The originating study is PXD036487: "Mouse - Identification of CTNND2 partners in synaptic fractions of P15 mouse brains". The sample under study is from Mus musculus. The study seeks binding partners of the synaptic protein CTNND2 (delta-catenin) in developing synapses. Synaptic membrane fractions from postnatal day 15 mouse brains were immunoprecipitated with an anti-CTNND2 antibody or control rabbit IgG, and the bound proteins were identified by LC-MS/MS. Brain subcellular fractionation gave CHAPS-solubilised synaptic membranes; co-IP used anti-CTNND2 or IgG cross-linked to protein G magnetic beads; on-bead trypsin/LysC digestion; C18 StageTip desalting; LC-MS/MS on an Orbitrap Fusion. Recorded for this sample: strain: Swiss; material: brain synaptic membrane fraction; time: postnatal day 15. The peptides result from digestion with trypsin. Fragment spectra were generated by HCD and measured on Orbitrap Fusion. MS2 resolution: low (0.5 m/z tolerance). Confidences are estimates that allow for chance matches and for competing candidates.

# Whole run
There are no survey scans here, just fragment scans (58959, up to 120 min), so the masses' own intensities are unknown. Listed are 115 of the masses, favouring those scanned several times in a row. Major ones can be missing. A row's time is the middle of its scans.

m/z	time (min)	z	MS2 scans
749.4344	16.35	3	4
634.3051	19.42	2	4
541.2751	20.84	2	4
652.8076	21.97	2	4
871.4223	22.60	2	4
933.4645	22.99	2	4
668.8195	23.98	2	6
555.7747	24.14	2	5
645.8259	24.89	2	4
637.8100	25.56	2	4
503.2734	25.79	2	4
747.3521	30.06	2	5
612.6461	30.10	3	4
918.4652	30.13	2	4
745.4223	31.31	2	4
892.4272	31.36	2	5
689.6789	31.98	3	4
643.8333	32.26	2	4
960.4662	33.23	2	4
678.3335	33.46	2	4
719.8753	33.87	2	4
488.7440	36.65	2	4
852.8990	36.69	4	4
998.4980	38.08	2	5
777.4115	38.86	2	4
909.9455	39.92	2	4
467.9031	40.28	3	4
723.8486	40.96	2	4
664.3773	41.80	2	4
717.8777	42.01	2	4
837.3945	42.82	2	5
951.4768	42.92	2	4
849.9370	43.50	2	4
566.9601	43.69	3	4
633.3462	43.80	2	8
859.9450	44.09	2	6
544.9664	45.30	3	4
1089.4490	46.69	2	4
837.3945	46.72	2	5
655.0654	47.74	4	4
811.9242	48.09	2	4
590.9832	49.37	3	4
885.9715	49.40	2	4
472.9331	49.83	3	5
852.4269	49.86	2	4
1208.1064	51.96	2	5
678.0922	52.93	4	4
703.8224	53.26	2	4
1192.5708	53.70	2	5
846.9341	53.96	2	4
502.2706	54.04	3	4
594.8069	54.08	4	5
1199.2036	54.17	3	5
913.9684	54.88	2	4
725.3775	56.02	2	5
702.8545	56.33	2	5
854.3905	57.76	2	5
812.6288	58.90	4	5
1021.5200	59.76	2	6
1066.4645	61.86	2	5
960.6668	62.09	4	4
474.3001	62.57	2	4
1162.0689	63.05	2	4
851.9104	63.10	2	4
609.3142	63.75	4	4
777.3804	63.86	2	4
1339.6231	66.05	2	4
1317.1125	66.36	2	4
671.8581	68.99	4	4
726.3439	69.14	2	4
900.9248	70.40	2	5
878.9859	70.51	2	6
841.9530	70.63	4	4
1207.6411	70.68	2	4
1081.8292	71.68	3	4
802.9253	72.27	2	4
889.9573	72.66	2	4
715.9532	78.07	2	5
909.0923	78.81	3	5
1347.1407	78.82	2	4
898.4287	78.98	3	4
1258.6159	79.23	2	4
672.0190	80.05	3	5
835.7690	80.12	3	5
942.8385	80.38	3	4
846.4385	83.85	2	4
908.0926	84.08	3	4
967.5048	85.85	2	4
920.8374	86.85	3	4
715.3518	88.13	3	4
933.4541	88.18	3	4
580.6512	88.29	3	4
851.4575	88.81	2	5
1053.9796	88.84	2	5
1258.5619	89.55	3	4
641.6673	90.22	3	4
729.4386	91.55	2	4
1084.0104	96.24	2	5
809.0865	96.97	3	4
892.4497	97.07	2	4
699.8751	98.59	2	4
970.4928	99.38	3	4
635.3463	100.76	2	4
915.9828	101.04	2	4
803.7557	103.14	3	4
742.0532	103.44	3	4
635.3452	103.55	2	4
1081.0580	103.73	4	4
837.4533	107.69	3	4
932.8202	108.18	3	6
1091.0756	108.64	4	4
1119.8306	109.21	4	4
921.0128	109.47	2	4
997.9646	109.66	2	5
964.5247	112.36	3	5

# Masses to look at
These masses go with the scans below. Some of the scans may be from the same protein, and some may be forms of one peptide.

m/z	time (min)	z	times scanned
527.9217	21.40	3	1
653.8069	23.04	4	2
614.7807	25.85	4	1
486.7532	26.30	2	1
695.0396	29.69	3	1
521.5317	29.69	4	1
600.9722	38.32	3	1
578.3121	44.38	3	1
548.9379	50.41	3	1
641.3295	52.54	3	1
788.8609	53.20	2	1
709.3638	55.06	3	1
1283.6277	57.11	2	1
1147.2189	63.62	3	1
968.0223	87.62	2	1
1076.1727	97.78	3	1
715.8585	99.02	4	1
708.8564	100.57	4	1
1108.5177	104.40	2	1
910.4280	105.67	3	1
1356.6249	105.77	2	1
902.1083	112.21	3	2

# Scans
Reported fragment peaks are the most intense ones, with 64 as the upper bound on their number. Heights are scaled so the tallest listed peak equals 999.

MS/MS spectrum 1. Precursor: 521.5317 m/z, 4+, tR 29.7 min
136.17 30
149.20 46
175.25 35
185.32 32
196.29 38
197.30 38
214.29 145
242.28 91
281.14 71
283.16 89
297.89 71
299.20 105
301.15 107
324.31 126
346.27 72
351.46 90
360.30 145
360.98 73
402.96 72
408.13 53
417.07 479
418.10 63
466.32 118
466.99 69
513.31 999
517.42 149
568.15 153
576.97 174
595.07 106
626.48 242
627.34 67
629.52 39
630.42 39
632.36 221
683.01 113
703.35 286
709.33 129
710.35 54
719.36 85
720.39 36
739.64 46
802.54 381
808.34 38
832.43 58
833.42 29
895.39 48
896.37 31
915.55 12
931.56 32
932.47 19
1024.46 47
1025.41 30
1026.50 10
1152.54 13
Peak assignments:
- 136.17: Imm-Y
- 297.89: y4++
- 351.46: b7-H2O++ or b3+
- 360.30: b7++
- 408.13: b4+
- 417.07: b8++
- 466.32: b9++
- 517.42: precursor-H2O++++
- 568.15: y9-H2O++ or y9-NH3++
- 576.97: y9++
- 595.07: b11++
- 626.48: y10++
- 683.01: y11++
- 709.33: y5+
- 710.35: y5+ iso1
- 719.36: b7+
- 720.39: b7+ iso1
- 739.64: y12++
- 808.34: y6+
- 832.43: b8+
- 833.42: b8+ iso1
- 895.39: y7+
- 896.37: y7+ iso1
- 931.56: b9+
- 932.47: b9+ iso1
- 1024.46: y8+
- 1025.41: y8+ iso1
- 1152.54: y9+
Proposed sequence: GHRGPTLLVQESVDYQRK
Confidence: confident, 99%
Next best: none in contention
From: A-kinase anchor protein SPHKAP (Sphkap, Q6NSW3)

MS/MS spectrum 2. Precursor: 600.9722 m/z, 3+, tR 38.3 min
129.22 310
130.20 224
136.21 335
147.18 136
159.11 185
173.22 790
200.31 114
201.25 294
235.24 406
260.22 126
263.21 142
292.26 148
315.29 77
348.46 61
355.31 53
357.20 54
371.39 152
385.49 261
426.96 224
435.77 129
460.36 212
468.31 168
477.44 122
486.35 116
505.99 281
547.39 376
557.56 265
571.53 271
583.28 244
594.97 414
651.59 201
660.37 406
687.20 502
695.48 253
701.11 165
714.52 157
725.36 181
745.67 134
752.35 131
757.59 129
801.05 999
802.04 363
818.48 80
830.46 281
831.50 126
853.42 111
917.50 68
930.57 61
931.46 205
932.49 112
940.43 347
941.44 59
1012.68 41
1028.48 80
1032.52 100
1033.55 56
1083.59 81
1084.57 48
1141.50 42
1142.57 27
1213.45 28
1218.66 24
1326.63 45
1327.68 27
Peak assignments:
- 129.22: a1+
- 159.11: Imm-W
- 292.26: b5++
- 385.49: b6++
- 435.77: b7++
- 460.36: y4+
- 468.31: b4+
- 477.44: b8-H2O++
- 486.35: b8++
- 547.39: y5+
- 571.53: b10++
- 583.28: b5+
- 594.97: precursor-H2O+++
- 660.37: y6+
- 752.35: b6-NH3+
- 830.46: y8+
- 831.50: y8+ iso1
- 853.42: b7-NH3+
- 931.46: y9+
- 932.49: y9+ iso1
- 1028.48: b9+
- 1032.52: y10+
- 1033.55: y10+ iso1
- 1141.50: b10+
- 1142.57: b10+ iso1
- 1218.66: y11+
Proposed sequence: RSSHDWTTGLLSPSTR
Confidence: confident, 99%
Next best: none in contention
From: A-kinase anchor protein SPHKAP (Sphkap, Q6NSW3)

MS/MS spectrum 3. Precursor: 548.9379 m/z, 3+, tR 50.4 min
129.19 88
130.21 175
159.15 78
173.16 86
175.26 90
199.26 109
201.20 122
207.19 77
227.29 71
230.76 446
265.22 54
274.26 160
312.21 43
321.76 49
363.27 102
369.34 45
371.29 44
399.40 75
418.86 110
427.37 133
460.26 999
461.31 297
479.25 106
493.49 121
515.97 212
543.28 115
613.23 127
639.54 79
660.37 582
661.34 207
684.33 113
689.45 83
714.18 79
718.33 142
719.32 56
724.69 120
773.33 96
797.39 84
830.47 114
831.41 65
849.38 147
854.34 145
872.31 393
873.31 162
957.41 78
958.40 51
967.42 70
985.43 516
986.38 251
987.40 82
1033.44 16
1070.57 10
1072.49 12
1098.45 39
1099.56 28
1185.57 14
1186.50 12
Against scan 2, the neutral mass is about 156.10 Da lighter. Shared peaks include scan 2's y4+, y6+ and y8+. Shifted by that mass, divided by the ion's charge: scan 2's b4+ to 312.21 (b3+ here), b9+ to 872.31 (b8+ here), b10+ to 985.43 (b9+ here), b10++ to 493.49 (b9++ here).
Peak assignments:
- 159.15: Imm-W
- 175.26: y1+
- 230.76: y4++
- 274.26: y5++
- 312.21: b3+
- 363.27: y3+
- 399.40: b7-H2O++
- 460.26: y4+
- 461.31: y4+ iso1
- 493.49: b9++
- 543.28: precursor-H2O+++
- 613.23: b5+
- 660.37: y6+
- 661.34: y6+ iso1
- 714.18: b6+
- 773.33: y7+
- 830.47: y8+
- 831.41: y8+ iso1
- 854.34: b8-H2O+
- 872.31: b8+
- 873.31: b8+ iso1
- 967.42: b9-H2O+
- 985.43: b9+
- 986.38: b9+ iso1
- 1098.45: b10+
- 1099.56: b10+ iso1
- 1185.57: b11+
- 1186.50: b11+ iso1
Proposed sequence: SSHDWTTGLLSPSTR
Confidence: confident, 99%
Next best: none in contention
From: A-kinase anchor protein SPHKAP (Sphkap, Q6NSW3)

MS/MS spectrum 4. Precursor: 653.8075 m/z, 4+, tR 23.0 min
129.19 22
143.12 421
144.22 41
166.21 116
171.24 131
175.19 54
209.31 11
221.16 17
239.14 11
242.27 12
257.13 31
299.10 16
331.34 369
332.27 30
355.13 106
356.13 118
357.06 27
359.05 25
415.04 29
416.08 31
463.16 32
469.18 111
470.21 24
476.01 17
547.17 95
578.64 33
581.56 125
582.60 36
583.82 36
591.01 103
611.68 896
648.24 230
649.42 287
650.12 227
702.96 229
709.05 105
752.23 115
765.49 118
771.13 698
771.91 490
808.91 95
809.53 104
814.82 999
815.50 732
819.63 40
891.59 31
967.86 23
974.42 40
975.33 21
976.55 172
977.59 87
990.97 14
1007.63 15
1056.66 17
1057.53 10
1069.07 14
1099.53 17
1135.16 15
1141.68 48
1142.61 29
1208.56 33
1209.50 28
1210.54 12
Peak assignments:
- 143.12: a2+
- 166.21: y2++
- 171.24: b2+
- 175.19: y1+
- 331.34: y2+
- 359.05: b4+
- 469.18: y11+++
- 547.17: y13+++
- 649.42: precursor-H2O++++
- 702.96: y11++
- 709.05: y17+++
- 752.23: y18+++
- 771.13: y19+++ or y12++
- 808.91: y20-H2O+++
- 814.82: y20+++
- 974.42: b9+
- 975.33: b9+ iso1
- 976.55: b17++
- 1141.68: b20++
- 1208.56: b11+
- 1209.50: b11+ iso1
Proposed sequence: GIMGEDTRNPHHTLNYDSNERR
Confidence: confident, 99%
Next best: none in contention
From: A-kinase anchor protein SPHKAP (Sphkap, Q6NSW3)

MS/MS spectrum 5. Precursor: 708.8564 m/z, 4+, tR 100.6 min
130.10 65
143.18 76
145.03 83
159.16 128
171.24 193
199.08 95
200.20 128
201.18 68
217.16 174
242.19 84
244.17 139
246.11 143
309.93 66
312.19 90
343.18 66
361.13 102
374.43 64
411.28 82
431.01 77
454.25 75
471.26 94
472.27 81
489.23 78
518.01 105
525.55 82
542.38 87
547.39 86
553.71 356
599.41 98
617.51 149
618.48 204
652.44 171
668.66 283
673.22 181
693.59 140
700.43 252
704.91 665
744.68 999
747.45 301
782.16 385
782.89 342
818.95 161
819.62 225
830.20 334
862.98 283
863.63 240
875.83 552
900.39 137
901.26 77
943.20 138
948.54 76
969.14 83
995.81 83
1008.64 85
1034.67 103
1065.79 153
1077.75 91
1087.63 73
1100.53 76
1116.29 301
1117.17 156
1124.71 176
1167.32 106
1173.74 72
Peak assignments:
- 130.10: y1-NH3+
- 145.03: b2+
- 159.16: Imm-W
- 246.11: b3+
- 309.93: y5++
- 343.18: b4-H2O+
- 361.13: b4+
- 374.43: y6++
- 431.01: y7++
- 471.26: b5-H2O+
- 489.23: b5+
- 518.01: y9++
- 547.39: y4+
- 553.71: y14+++ or y10++
- 618.48: y5+
- 744.68: y19+++
- 747.45: y6+
- 782.16: y20+++
- 830.20: y14++
- 900.39: b16++
- 943.20: y16++
- 948.54: b9+
- 1008.64: y17++
- 1034.67: y9+
- 1065.79: y18++
- 1087.63: y10-H2O+
- 1116.29: y19++
Proposed sequence: SGTDQITNMLIHETWASSIEALMRK
Confidence: confident, 99%
Next best: none in contention
From: A-kinase anchor protein SPHKAP (Sphkap, Q6NSW3)

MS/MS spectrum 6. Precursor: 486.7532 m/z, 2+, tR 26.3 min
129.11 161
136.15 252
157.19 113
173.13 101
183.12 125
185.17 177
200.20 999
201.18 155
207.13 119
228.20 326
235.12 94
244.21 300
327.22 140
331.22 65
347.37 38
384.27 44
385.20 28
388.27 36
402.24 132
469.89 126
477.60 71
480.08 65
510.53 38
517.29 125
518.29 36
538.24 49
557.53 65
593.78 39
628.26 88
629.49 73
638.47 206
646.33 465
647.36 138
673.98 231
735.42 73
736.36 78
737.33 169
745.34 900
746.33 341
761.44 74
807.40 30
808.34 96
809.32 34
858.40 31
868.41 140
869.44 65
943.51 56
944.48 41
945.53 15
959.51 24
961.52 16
Peak assignments:
- 129.11: y1-H2O+
- 200.20: a2+
- 228.20: b2+
- 244.21: y2+
- 327.22: b3+
- 331.22: y3+
- 384.27: y4-H2O+
- 402.24: y4+
- 517.29: y5+
- 518.29: y5+ iso1
- 628.26: y6-H2O+
- 646.33: y6+
- 647.36: y6+ iso1
- 745.34: y7+
- 746.33: y7+ iso1
- 808.34: b8-H2O+
- 858.40: y8+
Proposed sequence: NLVEDASPK
Confidence: confident, 99%
Next best: none in contention
From: A-kinase anchor protein SPHKAP (Sphkap, Q6NSW3)

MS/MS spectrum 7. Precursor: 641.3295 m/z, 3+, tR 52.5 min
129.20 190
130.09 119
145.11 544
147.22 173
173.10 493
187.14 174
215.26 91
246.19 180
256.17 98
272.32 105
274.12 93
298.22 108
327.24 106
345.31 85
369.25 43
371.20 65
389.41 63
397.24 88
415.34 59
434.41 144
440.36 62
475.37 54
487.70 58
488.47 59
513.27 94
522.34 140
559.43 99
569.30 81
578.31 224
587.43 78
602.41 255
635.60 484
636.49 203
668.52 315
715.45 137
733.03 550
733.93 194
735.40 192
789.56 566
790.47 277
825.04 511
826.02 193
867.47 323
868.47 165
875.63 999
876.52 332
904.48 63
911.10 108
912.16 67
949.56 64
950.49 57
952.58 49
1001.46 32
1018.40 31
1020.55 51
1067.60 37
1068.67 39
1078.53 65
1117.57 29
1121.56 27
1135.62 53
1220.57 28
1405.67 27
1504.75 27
Peak assignments:
- 129.20: y1-H2O+
- 145.11: a2+
- 147.22: y1+
- 173.10: b2+
- 246.19: y2+
- 256.17: b3-H2O+
- 274.12: b3+
- 327.24: y3-H2O+ or b4-H2O+
- 345.31: y3+ or b4+
- 475.37: y4-NH3+
- 487.70: y8-H2O++
- 569.30: b6-H2O+
- 587.43: b6+
- 635.60: precursor-H2O+++
- 668.52: y11++
- 733.03: y12++
- 789.56: y13++ or b14++
- 825.04: y14++
- 875.63: y15++
- 911.10: y16++
- 1068.67: b10-H2O+
Proposed sequence: TATALEMPDRENTFVVK
Confidence: confident, 99%
Next best: none in contention
From: SH2B adapter protein 1 (Sh2b1, Q91ZM2)

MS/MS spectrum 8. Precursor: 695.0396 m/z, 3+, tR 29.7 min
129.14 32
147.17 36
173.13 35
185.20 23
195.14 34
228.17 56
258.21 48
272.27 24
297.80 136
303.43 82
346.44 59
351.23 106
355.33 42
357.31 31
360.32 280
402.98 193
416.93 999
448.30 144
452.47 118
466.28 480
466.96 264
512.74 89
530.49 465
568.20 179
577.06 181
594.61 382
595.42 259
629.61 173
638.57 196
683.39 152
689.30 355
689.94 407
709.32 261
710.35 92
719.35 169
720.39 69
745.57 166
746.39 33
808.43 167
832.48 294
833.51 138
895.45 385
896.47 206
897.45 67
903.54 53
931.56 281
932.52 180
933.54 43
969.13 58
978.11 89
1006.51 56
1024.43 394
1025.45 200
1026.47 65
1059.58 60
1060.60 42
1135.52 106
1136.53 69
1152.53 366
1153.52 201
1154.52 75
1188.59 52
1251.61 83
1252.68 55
The same neutral mass as scan 1, at another charge and at about the same time. The peaks in common include that scan's b9++, y4++, y5+, y6+, y7+, y8+, y9+ and y9++.
Peak assignments:
- 129.14: y1-H2O+
- 147.17: y1+
- 195.14: b2+
- 297.80: y4++
- 351.23: b3+
- 355.33: y5++
- 360.32: b7++
- 416.93: b8++
- 448.30: y7++
- 466.28: b9++
- 512.74: y8++
- 530.49: b10++
- 577.06: y9++
- 594.61: b16+++ or b11++
- 638.57: b12++
- 689.30: precursor-H2O+++
- 709.32: y5+
- 710.35: y5+ iso1
- 719.35: b7+
- 720.39: b7+ iso1
- 745.57: b14++
- 808.43: y6+
- 832.48: b8+
- 833.51: b8+ iso1
- 895.45: y7+
- 896.47: y7+ iso1
- 931.56: b9+
- 932.52: b9+ iso1
- 969.13: b17++
- 1006.51: y8-H2O+
- 1024.43: y8+
- 1025.45: y8+ iso1
- 1059.58: b10+
- 1060.60: b10+ iso1
- 1135.52: y9-NH3+
- 1136.53: y9-NH3+ iso1
- 1152.53: y9+
- 1153.52: y9+ iso1
- 1188.59: b11+
- 1251.61: y10+
- 1252.68: y10+ iso1
Proposed sequence: GHRGPTLLVQESVDYQRK
Confidence: confident, 99%
Next best: none in contention
From: A-kinase anchor protein SPHKAP (Sphkap, Q6NSW3)

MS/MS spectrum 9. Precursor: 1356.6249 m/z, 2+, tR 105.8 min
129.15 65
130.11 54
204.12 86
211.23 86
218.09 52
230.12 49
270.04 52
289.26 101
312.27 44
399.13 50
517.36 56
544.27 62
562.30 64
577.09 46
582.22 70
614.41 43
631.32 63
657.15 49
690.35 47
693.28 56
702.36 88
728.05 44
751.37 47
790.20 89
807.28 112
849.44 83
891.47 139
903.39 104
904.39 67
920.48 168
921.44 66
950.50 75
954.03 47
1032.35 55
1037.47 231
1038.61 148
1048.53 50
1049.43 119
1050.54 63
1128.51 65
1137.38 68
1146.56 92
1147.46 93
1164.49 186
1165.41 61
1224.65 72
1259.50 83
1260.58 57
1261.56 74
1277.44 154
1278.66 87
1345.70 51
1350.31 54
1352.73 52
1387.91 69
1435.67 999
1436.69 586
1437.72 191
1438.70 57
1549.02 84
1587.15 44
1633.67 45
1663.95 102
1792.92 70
Peak assignments:
- 129.15: y1-H2O+
- 218.09: y2+
- 289.26: y3+
- 517.36: y5+
- 544.27: b5-H2O+
- 562.30: b5+
- 614.41: y6-NH3+
- 631.32: y6+
- 693.28: b6+
- 702.36: y7+
- 790.20: b7-NH3+
- 807.28: b7+
- 849.44: y8+
- 903.39: b8-NH3+
- 904.39: b8-NH3+ iso1
- 920.48: b8+
- 921.44: b8+ iso1
- 950.50: y9+
- 1032.35: b9-NH3+
- 1037.47: y10+
- 1038.61: y10+ iso1
- 1049.43: b9+
- 1050.54: b9+ iso1
- 1146.56: b10-H2O+
- 1147.46: b10-NH3+
- 1164.49: b10+
- 1165.41: b10+ iso1
- 1259.50: b11-H2O+
- 1277.44: b11+
- 1435.67: y14+
- 1436.69: y14+ iso1
- 1663.95: y16+
- 1792.92: y17+
Proposed sequence: VMDESMNLEDIPDSVSTFANEVAAK
Confidence: confident, 99%
Next best: none in contention
From: A-kinase anchor protein SPHKAP (Sphkap, Q6NSW3)

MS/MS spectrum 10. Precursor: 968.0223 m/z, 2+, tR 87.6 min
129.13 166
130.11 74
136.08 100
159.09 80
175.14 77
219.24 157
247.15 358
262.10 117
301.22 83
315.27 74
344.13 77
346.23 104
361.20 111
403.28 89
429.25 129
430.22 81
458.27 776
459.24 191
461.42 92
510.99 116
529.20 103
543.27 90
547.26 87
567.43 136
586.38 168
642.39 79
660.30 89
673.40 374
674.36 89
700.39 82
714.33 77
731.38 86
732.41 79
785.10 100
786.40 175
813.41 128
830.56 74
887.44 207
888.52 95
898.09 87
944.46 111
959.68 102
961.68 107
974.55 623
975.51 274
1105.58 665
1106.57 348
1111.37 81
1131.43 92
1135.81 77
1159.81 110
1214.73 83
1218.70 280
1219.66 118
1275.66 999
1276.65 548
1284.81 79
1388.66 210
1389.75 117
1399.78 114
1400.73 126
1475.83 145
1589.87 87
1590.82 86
Peak assignments:
- 175.14: y1+
- 219.24: a2+
- 247.15: b2+
- 262.10: y2+
- 344.13: y3-NH3+
- 346.23: b3+
- 361.20: y3+
- 458.27: y4+
- 459.24: y4+ iso1
- 529.20: b5-H2O+
- 547.26: b5+
- 586.38: y5+
- 642.39: b6-H2O+
- 660.30: b6+
- 673.40: y6+
- 674.36: y6+ iso1
- 700.39: b7-NH3+
- 786.40: y7+
- 813.41: b8-NH3+
- 830.56: b8+
- 887.44: y8+
- 888.52: y8+ iso1
- 944.46: b9-NH3+
- 974.55: y9+
- 975.51: y9+ iso1
- 1105.58: y10+
- 1106.57: y10+ iso1
- 1218.70: y11+
- 1219.66: y11+ iso1
- 1275.66: y12+
- 1276.65: y12+ iso1
- 1388.66: y13+
- 1389.75: y13+ iso1
- 1475.83: y14+
- 1589.87: y15+
- 1590.82: y15+ iso1
Proposed sequence: VFVNSLGLMSTLSQPVSR
Confidence: confident, 99%
Next best: none in contention
From: A-kinase anchor protein SPHKAP (Sphkap, Q6NSW3)

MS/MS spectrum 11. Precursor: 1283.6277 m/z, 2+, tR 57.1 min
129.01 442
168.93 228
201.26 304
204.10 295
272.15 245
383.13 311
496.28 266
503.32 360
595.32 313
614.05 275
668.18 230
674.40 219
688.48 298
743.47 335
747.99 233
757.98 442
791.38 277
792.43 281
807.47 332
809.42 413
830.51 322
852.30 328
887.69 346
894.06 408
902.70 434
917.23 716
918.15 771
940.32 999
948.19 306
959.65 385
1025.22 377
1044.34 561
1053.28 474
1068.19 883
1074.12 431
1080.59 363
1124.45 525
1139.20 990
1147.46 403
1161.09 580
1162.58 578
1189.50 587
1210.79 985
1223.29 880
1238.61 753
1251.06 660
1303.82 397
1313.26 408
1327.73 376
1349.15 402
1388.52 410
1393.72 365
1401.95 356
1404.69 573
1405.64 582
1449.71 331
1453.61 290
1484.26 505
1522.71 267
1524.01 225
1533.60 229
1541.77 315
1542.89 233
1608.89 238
Peak assignments:
- 129.01: y1-H2O+
- 383.13: b3+
- 496.28: b4+
- 503.32: y4+
- 595.32: b5+
- 668.18: a6+
- 688.48: y6+
- 791.38: b7-H2O+
- 792.43: b7-NH3+
- 809.42: b7+
- 830.51: y8+
- 1068.19: b20++
- 1161.09: y21++ or b21++
- 1162.58: b10+
- 1210.79: b22++
- 1404.69: y13+
- 1405.64: y13+ iso1
- 1541.77: y14+
- 1542.89: y14+ iso1
- 1608.89: b14+
Proposed sequence: MNHIVTLSEHPSFDQAAGQAWVK
Confidence: confident, 99%
Next best: none in contention
From: A-kinase anchor protein SPHKAP (Sphkap, Q6NSW3)

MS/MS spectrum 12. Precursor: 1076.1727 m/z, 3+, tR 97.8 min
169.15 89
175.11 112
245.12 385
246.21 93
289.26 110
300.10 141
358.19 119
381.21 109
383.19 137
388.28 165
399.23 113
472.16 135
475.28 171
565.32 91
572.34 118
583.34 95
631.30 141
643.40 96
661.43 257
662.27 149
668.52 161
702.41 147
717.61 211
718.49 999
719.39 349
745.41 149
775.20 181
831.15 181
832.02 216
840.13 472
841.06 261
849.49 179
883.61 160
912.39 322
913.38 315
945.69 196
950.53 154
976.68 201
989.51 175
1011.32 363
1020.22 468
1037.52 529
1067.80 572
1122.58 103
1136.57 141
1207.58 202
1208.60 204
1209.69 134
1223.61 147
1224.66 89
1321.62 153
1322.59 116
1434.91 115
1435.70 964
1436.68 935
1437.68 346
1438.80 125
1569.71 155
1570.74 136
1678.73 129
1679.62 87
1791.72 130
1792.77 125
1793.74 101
Compared with scan 9, this peptide measures about 514.26 Da heavier. The peaks in common include that scan's y3+, y6+, y7+, y8+, y9+, y10+ and y14+. Shifted by that mass: scan 9's b6+ to 1207.58 (b10+ here), b7+ to 1321.62 (b11+ here), b10+ to 1678.73 (b14+ here), b11+ to 1791.72 (b15+ here).
Peak assignments:
- 245.12: b2+
- 289.26: y3+
- 388.28: y4+
- 631.30: y6+
- 661.43: b11++
- 702.41: y7+
- 718.49: y14++
- 745.41: b6+
- 775.20: y15++
- 840.13: b14++
- 849.49: y8+
- 950.53: y9+
- 989.51: b8+
- 1037.52: y10+
- 1136.57: y11+
- 1207.58: b10+
- 1223.61: y12+
- 1224.66: y12+ iso1
- 1321.62: b11+
- 1322.59: b11+ iso1
- 1434.91: y26++
- 1435.70: y14+
- 1436.68: y14+ iso1
- 1678.73: b14+
- 1679.62: b14+ iso1
- 1791.72: b15+
- 1792.77: b15+ iso1
Proposed sequence: LMNRVMDESMNLEDIPDSVSTFANEVAAK
Confidence: confident, 99%
Next best: none in contention
From: A-kinase anchor protein SPHKAP (Sphkap, Q6NSW3)

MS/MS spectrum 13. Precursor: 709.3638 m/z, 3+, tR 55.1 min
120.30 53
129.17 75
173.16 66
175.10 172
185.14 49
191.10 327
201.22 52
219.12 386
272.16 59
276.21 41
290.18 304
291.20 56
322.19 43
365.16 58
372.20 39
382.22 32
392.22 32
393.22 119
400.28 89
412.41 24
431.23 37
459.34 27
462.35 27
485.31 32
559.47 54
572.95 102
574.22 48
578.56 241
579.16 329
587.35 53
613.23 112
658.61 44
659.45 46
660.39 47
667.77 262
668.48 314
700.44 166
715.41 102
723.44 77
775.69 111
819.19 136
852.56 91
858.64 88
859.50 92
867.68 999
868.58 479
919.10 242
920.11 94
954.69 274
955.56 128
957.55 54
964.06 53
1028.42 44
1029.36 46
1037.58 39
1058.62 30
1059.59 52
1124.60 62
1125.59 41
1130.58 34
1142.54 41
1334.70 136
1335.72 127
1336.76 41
Peak assignments:
- 175.10: y1+
- 191.10: a2+
- 219.12: b2+
- 272.16: b3-H2O+
- 290.18: b3+
- 365.16: a4+
- 393.22: b4+
- 572.95: y17-H2O+++ or y17-NH3+++
- 613.23: y18+++
- 667.77: y13++
- 715.41: y7+
- 775.69: y15++
- 819.19: y16++
- 852.56: y8+
- 858.64: y17-H2O++
- 867.68: y17++
- 919.10: y18++
- 954.69: y19++
- 1037.58: y10+
- 1124.60: y11+
- 1125.59: y11+ iso1
- 1334.70: y13+
- 1335.72: y13+ iso1
Proposed sequence: AFACPSSQPLSNAHGTGLVIR
Confidence: confident, 99%
Next best: none in contention
From: A-kinase anchor protein SPHKAP (Sphkap, Q6NSW3)

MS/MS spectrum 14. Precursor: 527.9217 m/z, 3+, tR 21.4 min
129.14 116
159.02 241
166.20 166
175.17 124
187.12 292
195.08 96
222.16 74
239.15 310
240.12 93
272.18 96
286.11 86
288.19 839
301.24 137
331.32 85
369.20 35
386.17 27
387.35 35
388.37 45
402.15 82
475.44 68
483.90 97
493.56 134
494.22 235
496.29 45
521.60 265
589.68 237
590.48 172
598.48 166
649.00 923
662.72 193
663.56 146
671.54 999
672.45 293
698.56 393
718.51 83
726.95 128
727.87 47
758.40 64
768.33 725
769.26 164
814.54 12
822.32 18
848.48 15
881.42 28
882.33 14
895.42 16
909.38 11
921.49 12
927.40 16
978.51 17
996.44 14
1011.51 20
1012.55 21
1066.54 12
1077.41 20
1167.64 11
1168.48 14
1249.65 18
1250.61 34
Peak assignments:
- 129.14: y1-H2O+
- 159.02: a2+
- 187.12: b2+
- 286.11: b3+
- 301.24: y3+
- 369.20: b4-H2O+
- 387.35: b4+
- 388.37: y4+
- 475.44: y5+
- 598.48: y12++
- 649.00: y13++
- 671.54: y7+
- 672.45: y7+ iso1
- 698.56: y14++
- 718.51: b15++
- 758.40: y8+
- 895.42: y9+
- 1066.54: y11+
Proposed sequence: DAVTEGNHSPVSSPGK
Confidence: confident, 99%
Next best: none in contention
From: A-kinase anchor protein SPHKAP (Sphkap, Q6NSW3)

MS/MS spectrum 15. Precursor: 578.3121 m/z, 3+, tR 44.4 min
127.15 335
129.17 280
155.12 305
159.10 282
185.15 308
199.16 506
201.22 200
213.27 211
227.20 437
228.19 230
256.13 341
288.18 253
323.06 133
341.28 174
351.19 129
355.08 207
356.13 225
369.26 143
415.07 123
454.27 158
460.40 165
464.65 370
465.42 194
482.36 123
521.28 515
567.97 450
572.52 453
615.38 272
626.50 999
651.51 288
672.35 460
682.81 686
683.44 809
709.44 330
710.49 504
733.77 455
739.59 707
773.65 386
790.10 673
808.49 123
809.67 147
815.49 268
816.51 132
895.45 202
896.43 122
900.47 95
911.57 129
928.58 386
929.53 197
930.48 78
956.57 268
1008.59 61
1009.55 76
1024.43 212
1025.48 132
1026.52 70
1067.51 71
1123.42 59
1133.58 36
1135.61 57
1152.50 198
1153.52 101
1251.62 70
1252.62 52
Compared with scan 8, this peptide measures about 350.18 Da lighter. Recurring here: that scan's y6+, y7+, y8+, y9+ and y10+. Moved by the same mass: that scan's b7+ to 369.26 (b4+ here), b8+ to 482.36 (b5+ here).
Peak assignments:
- 127.15: a2+
- 129.17: y1-H2O+
- 155.12: b2+
- 256.13: b3+
- 341.28: a4+
- 351.19: b4-H2O+
- 355.08: b7++ or y5++
- 369.26: b4+
- 454.27: b9-H2O++ or a5+
- 482.36: b5+
- 572.52: precursor-H2O+++
- 626.50: y10++
- 682.81: y11++
- 709.44: y5+ or b7+
- 739.59: y12++
- 790.10: y13++
- 808.49: y6+
- 895.45: y7+
- 896.43: y7+ iso1
- 1024.43: y8+
- 1025.48: y8+ iso1
- 1135.61: y9-NH3+
- 1152.50: y9+
- 1153.52: y9+ iso1
- 1251.62: y10+
- 1252.62: y10+ iso1
Proposed sequence: GPTLLVQESVDYQRK
Confidence: confident, 99%
Next best: none in contention
From: A-kinase anchor protein SPHKAP (Sphkap, Q6NSW3)

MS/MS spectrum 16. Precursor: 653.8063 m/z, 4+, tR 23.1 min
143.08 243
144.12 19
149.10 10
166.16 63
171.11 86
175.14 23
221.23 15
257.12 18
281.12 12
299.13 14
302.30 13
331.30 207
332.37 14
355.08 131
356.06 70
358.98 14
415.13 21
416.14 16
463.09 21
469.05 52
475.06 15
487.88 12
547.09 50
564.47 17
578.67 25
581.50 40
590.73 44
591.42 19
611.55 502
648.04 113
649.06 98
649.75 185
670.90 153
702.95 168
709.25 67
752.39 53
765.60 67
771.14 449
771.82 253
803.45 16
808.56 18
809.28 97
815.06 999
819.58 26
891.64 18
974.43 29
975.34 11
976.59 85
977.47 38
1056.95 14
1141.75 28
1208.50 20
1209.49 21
The same precursor as scan 4 and at about the same time. Shared peaks include scan 4's y1+, y2+, y2++, y11++, y11+++, y13+++, y17+++ and y20+++.
Peak assignments:
- 143.08: a2+
- 166.16: y2++
- 171.11: b2+
- 175.14: y1+
- 331.30: y2+
- 469.05: y11+++
- 547.09: y13+++
- 649.75: precursor-H2O++++
- 670.90: y16+++
- 702.95: y11++
- 709.25: y17+++
- 771.14: y19+++ or y12++
- 815.06: y20+++
- 974.43: b9+
- 975.34: b9+ iso1
- 976.59: b17++
- 1141.75: b20++
- 1208.50: b11+
Proposed sequence: GIMGEDTRNPHHTLNYDSNERR
Confidence: confident, 99%
Next best: none in contention
From: A-kinase anchor protein SPHKAP (Sphkap, Q6NSW3)

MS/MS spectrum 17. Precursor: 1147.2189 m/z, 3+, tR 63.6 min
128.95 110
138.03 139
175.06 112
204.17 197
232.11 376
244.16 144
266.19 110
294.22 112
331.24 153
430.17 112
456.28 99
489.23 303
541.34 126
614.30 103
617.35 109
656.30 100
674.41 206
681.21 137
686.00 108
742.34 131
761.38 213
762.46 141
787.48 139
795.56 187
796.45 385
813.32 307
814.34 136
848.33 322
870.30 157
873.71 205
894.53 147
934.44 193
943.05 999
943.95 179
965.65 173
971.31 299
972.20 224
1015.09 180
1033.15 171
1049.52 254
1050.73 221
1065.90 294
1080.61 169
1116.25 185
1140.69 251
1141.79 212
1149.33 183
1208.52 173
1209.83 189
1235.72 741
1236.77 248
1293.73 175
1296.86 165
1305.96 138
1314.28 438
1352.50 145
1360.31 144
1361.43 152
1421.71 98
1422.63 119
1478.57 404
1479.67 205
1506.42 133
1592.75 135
Peak assignments:
- 128.95: b2+
- 175.06: y1+
- 232.11: y2+
- 331.24: y3+
- 430.17: b5+
- 489.23: y5+
- 614.30: b7+
- 617.35: y7+
- 656.30: y8-H2O+
- 674.41: y8+
- 742.34: b8+
- 761.38: y9+
- 796.45: y18++
- 813.32: b9+
- 814.34: b9+ iso1
- 848.33: y10+
- 870.30: b10+
- 894.53: y20++
- 943.05: y21++
- 971.31: y22++
- 1015.09: y23++
- 1049.52: y12+
- 1065.90: y24++
- 1080.61: b12+
- 1116.25: y25++
- 1296.86: b28++
- 1314.28: y29++
- 1421.71: y16+
- 1478.57: y17+
- 1479.67: y17+ iso1
Proposed sequence: GAVDSPSQAGPLETTSGPPVLGGNSNSNSSGGAGTVGR
Confidence: confident, 99%
Next best: none in contention
From: SH2B adapter protein 1 (Sh2b1, Q91ZM2)

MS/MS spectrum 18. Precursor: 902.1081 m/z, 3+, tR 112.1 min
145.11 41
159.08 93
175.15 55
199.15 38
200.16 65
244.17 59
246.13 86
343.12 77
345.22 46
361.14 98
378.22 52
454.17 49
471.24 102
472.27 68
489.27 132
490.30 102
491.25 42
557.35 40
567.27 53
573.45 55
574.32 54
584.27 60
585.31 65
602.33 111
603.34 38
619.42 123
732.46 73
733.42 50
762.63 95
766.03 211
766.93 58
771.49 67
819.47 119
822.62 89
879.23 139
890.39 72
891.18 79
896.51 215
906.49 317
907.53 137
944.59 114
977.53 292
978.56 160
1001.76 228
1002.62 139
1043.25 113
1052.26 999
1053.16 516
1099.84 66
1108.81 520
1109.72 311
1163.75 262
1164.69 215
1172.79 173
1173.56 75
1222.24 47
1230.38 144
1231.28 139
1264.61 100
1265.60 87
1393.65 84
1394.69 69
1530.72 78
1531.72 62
Against scan 5, this peptide measures about 128.09 Da lighter. The peaks in common include that scan's b2+, b3+, b4+ and b5+. Moved by the same mass, divided by the ion's charge: that scan's y5+ to 490.30 (y4+ here), y6+ to 619.42 (y5+ here), y9+ to 906.49 (y8+ here), y14++ to 766.03 (y13++ here), y16++ to 879.23 (y15++ here).
Peak assignments:
- 145.11: b2+
- 159.08: Imm-W
- 175.15: y1+
- 246.13: b3+
- 343.12: b4-H2O+
- 361.14: b4+
- 471.24: b5-H2O+
- 489.27: b5+
- 490.30: y4+
- 491.25: y4+ iso1
- 584.27: b6-H2O+
- 585.31: b6-NH3+
- 602.33: b6+
- 603.34: b6+ iso1
- 619.42: y5+
- 732.46: y6+
- 762.63: b14-H2O++
- 766.03: y13++
- 771.49: b14++
- 819.47: y7+
- 822.62: y14++
- 879.23: y15++
- 891.18: b16-H2O++
- 896.51: precursor-H2O+++
- 906.49: y8+
- 907.53: y8+ iso1
- 944.59: y16++
- 977.53: y9+
- 978.56: y9+ iso1
- 1001.76: y17++
- 1043.25: y18-H2O++ or b19++
- 1052.26: y18++
- 1108.81: y19++
- 1163.75: y10+ or y20-H2O++
- 1172.79: y20++
- 1230.38: y21++
- 1264.61: y11+
- 1393.65: y12+
- 1394.69: y12+ iso1
- 1530.72: y13+
- 1531.72: y13+ iso1
Proposed sequence: SGTDQITNMLIHETWASSIEALMR
Confidence: confident, 99%
Next best: none in contention
From: A-kinase anchor protein SPHKAP (Sphkap, Q6NSW3)

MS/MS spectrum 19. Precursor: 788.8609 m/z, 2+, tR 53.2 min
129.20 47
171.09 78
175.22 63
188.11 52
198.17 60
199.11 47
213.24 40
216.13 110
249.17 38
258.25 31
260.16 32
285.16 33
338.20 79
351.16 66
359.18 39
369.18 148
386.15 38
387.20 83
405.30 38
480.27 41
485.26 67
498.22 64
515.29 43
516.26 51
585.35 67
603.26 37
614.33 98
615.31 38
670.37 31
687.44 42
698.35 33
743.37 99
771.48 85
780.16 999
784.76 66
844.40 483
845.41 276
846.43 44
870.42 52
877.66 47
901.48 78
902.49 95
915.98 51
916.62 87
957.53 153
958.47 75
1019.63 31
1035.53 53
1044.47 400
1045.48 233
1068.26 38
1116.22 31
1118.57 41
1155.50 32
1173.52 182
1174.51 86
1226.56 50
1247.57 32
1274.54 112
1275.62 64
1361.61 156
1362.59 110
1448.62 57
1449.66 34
Peak assignments:
- 175.22: y1+
- 188.11: a2+
- 198.17: b2-H2O+
- 216.13: b2+
- 285.16: b3-H2O+
- 338.20: y2+
- 386.15: b4-H2O+
- 387.20: b4-NH3+
- 485.26: y3+
- 515.29: b5-H2O+
- 516.26: b5-NH3+
- 603.26: b6-NH3+
- 614.33: y4+
- 615.31: y4+ iso1
- 743.37: y5+
- 780.16: precursor-H2O++
- 844.40: y6+
- 845.41: y6+ iso1
- 957.53: y7+
- 958.47: y7+ iso1
- 1044.47: y8+
- 1045.48: y8+ iso1
- 1155.50: y9-H2O+
- 1173.52: y9+
- 1174.51: y9+ iso1
- 1274.54: y10+
- 1275.62: y10+ iso1
- 1361.61: y11+
- 1362.59: y11+ iso1
- 1448.62: y12+
- 1449.66: y12+ iso1
Proposed sequence: QSSTESITEEFYR
Confidence: confident, 99%
Next best: none in contention
From: A-kinase anchor protein SPHKAP (Sphkap, Q6NSW3)

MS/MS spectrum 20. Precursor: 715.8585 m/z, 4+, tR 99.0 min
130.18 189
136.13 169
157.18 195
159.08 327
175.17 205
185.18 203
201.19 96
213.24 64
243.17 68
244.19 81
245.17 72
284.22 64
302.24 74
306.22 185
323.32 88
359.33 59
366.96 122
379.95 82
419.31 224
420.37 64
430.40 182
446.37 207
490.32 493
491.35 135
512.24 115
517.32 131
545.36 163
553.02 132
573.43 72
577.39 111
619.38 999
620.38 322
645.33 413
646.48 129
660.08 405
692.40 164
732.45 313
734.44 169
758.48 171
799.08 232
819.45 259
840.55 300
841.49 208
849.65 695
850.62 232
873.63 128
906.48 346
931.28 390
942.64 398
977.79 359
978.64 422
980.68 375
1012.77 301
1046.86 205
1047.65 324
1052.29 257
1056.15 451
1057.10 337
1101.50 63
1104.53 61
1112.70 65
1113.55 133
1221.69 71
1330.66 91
Against scan 18, the neutral mass is about 156.10 Da heavier. The peaks in common include that scan's y1+, y4+, y5+, y6+, y7+, y8+ and y18++. Shifted by that mass, divided by the ion's charge: scan 18's b4+ to 517.32 (b5+ here), b5+ to 645.33 (b6+ here), b6+ to 758.48 (b7+ here), b14++ to 849.65 (b15++ here).
Peak assignments:
- 157.18: y1-H2O+
- 159.08: Imm-W
- 175.17: y1+
- 244.19: b2+
- 284.22: b3-NH3+
- 306.22: y2+
- 323.32: b6++
- 366.96: y6++
- 379.95: b7++
- 419.31: y3+
- 420.37: y3+ iso1
- 430.40: b8++
- 490.32: y4+
- 491.35: y4+ iso1
- 517.32: b5+
- 553.02: b10++
- 619.38: y5+
- 620.38: y5+ iso1
- 645.33: b6+
- 646.48: b6+ iso1
- 732.45: y6+
- 734.44: b13++
- 758.48: b7+
- 799.08: b14++
- 819.45: y7+
- 840.55: b15-H2O++
- 849.65: b15++
- 906.48: y8+
- 942.64: b16++
- 977.79: b17++ or y9+
- 1012.77: b18-H2O++
- 1052.29: y18++
- 1056.15: b19-H2O++
- 1104.53: b10+
- 1112.70: b20-H2O++
- 1330.66: b12+
Proposed sequence: RSGTDQITNMLIHETWASSIEALMR
Confidence: confident, 99%
Next best: none in contention
From: A-kinase anchor protein SPHKAP (Sphkap, Q6NSW3)

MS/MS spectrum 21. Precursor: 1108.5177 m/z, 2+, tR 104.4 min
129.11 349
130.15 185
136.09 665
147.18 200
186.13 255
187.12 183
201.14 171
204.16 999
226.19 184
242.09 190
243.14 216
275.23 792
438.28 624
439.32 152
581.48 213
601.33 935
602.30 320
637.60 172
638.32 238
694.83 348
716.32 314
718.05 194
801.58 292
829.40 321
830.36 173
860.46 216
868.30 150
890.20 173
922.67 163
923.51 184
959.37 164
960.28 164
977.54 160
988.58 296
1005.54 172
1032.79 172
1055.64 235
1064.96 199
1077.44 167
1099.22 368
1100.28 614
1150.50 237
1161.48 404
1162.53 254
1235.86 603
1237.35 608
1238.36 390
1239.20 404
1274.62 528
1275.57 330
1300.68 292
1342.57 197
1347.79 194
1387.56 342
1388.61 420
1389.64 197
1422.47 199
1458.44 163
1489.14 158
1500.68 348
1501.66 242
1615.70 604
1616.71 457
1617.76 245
Peak assignments:
- 129.11: y1-H2O+
- 136.09: Imm-Y
- 147.18: y1+
- 186.13: y2-H2O+
- 204.16: y2+
- 226.19: b2-NH3+
- 243.14: b2+
- 275.23: y3+
- 438.28: y4+
- 439.32: y4+ iso1
- 581.48: b10++
- 601.33: y5+
- 602.30: y5+ iso1
- 694.83: y12++
- 716.32: y6+
- 801.58: y14++
- 829.40: y7+
- 830.36: y7+ iso1
- 868.30: b8-NH3+
- 890.20: b15++
- 1055.64: y9+
- 1099.22: precursor-H2O++
- 1161.48: b10+
- 1162.53: b10+ iso1
- 1274.62: b11+
- 1275.57: b11+ iso1
- 1387.56: b12+
- 1388.61: y12+
- 1389.64: y12+ iso1
- 1500.68: b13+
- 1501.66: b13+ iso1
- 1615.70: b14+
- 1616.71: b14+ iso1
Proposed sequence: [Gln->pyro-Glu]-QMENEGRGFELLLDYYAGK
Confidence: confident, 99%
Next best: none in contention
From: A-kinase anchor protein SPHKAP (Sphkap, Q6NSW3)

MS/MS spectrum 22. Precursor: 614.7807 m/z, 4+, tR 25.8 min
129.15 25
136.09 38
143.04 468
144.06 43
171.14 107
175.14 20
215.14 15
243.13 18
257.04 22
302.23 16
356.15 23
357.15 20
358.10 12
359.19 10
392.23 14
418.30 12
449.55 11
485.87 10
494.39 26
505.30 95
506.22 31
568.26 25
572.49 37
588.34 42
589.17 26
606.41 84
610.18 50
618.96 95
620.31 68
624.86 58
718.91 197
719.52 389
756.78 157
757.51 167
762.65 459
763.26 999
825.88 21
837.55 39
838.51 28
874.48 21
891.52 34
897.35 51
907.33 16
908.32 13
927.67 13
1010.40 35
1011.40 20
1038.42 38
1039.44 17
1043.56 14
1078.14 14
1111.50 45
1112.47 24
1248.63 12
Against scan 16, this peptide measures about 156.10 Da lighter. Recurring here: that scan's b2+ and y1+. Shifted by that mass, divided by the ion's charge: scan 16's y11++ to 624.86 (y10++ here), y16+++ to 618.96 (y15+++ here), y20+++ to 762.65 (y19+++ here).
Peak assignments:
- 136.09: Imm-Y
- 143.04: a2+
- 171.14: b2+
- 175.14: y1+
- 505.30: y4+
- 506.22: y4+ iso1
- 618.96: y15+++
- 620.31: y5+
- 624.86: y10++
- 756.78: y19-H2O+++
- 762.65: y19+++
- 837.55: b15++
- 897.35: y7+
- 1010.40: y8+
- 1011.40: y8+ iso1
- 1111.50: y9+
- 1112.47: y9+ iso1
- 1248.63: y10+
Proposed sequence: GIMGEDTRNPHHTLNYDSNER
Confidence: confident, 99%
Next best: none in contention
From: A-kinase anchor protein SPHKAP (Sphkap, Q6NSW3)

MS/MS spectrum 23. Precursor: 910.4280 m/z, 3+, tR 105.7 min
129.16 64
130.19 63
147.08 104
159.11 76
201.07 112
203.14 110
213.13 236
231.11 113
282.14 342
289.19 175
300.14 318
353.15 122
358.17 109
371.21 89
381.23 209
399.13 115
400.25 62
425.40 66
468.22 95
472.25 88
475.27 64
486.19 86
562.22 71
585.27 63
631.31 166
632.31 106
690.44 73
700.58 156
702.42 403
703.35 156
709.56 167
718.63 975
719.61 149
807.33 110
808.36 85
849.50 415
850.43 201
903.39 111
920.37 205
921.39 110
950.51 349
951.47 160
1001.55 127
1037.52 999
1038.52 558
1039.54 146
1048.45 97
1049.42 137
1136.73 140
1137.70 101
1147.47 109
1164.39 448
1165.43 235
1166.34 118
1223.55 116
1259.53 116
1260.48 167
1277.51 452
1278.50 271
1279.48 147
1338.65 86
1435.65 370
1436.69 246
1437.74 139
Peak assignments:
- 129.16: y1-H2O+
- 147.08: y1+
- 201.07: y2-NH3+
- 203.14: a2+
- 213.13: b2-H2O+
- 231.11: b2+
- 289.19: y3+
- 371.21: y4-NH3+
- 425.40: y8++
- 475.27: b4+
- 562.22: b5+
- 631.31: y6+
- 702.42: y7+
- 703.35: y7+ iso1
- 807.33: b7+
- 849.50: y8+
- 850.43: y8+ iso1
- 903.39: b8-NH3+
- 920.37: b8+
- 921.39: b8+ iso1
- 950.51: y9+
- 951.47: y9+ iso1
- 1037.52: y10+
- 1038.52: y10+ iso1
- 1049.42: b9+
- 1136.73: y11+
- 1137.70: y11+ iso1
- 1147.47: b10-NH3+
- 1164.39: b10+
- 1165.43: b10+ iso1
- 1223.55: y12+
- 1259.53: b11-H2O+
- 1260.48: b11-NH3+
- 1277.51: b11+
- 1278.50: b11+ iso1
- 1338.65: y13+
Proposed sequence: VMDESMNLEDIP[Oxidation]DSVSTFANEVAAK with an M+1 precursor
Confidence: possible, 45%
Next best: VMDESM[Oxidation]NLEDIPDSVSTFANEVAAK with an M+1 precursor, unlikely, 30%; VMDESM[Oxidation]N[Deamidated]LEDIPDSVSTFANEVAAK, unlikely, 10%
From: A-kinase anchor protein SPHKAP (Sphkap, Q6NSW3)

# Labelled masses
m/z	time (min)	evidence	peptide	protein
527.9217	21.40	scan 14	DAVTEGNHSPVSSPGK	Sphkap
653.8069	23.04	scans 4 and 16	GIMGEDTRNPHHTLNYDSNERR	Sphkap
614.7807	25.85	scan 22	GIMGEDTRNPHHTLNYDSNER	Sphkap
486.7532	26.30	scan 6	NLVEDASPK	Sphkap
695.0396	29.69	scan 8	GHRGPTLLVQESVDYQRK	Sphkap
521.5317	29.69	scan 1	GHRGPTLLVQESVDYQRK	Sphkap
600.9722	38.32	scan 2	RSSHDWTTGLLSPSTR	Sphkap
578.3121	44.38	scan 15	GPTLLVQESVDYQRK	Sphkap
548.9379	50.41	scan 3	SSHDWTTGLLSPSTR	Sphkap
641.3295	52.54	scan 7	TATALEMPDRENTFVVK	Sh2b1
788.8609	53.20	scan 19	QSSTESITEEFYR	Sphkap
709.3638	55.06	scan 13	AFACPSSQPLSNAHGTGLVIR	Sphkap
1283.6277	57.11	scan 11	MNHIVTLSEHPSFDQAAGQAWVK	Sphkap
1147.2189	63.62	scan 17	GAVDSPSQAGPLETTSGPPVLGGNSNSNSSGGAGTVGR	Sh2b1
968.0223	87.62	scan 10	VFVNSLGLMSTLSQPVSR	Sphkap
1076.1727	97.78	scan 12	LMNRVMDESMNLEDIPDSVSTFANEVAAK	Sphkap
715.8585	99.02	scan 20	RSGTDQITNMLIHETWASSIEALMR	Sphkap
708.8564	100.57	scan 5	SGTDQITNMLIHETWASSIEALMRK	Sphkap
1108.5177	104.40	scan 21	[Gln->pyro-Glu]-QMENEGRGFELLLDYYAGK	Sphkap
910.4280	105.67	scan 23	VMDESMNLEDIP[Oxidation]DSVSTFANEVAAK with an M+1 precursor (modification uncertain)	Sphkap
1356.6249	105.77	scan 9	VMDESMNLEDIPDSVSTFANEVAAK	Sphkap
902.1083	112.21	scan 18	SGTDQITNMLIHETWASSIEALMR	Sphkap

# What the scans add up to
- Scans 1, 2, 3, 4, 5, 6, 8, 9, 10, 11, 12, 13, 14, 15, 16, 18, 19, 20, 21, 22 and 23: 18 peptides of A-kinase anchor protein SPHKAP (Sphkap, Q6NSW3). These scans cover residues 724-776, 818-839, 1002-1030, 1080-1097, 1121-1139, 1169-1181, 1199-1214, 1280-1305 and 1343-1376 of its 1687 residues.
- Scans 7 and 17: 2 peptides of SH2B adapter protein 1 (Sh2b1, Q91ZM2). These scans cover residues 174-211 and 331-347 of its 756 residues.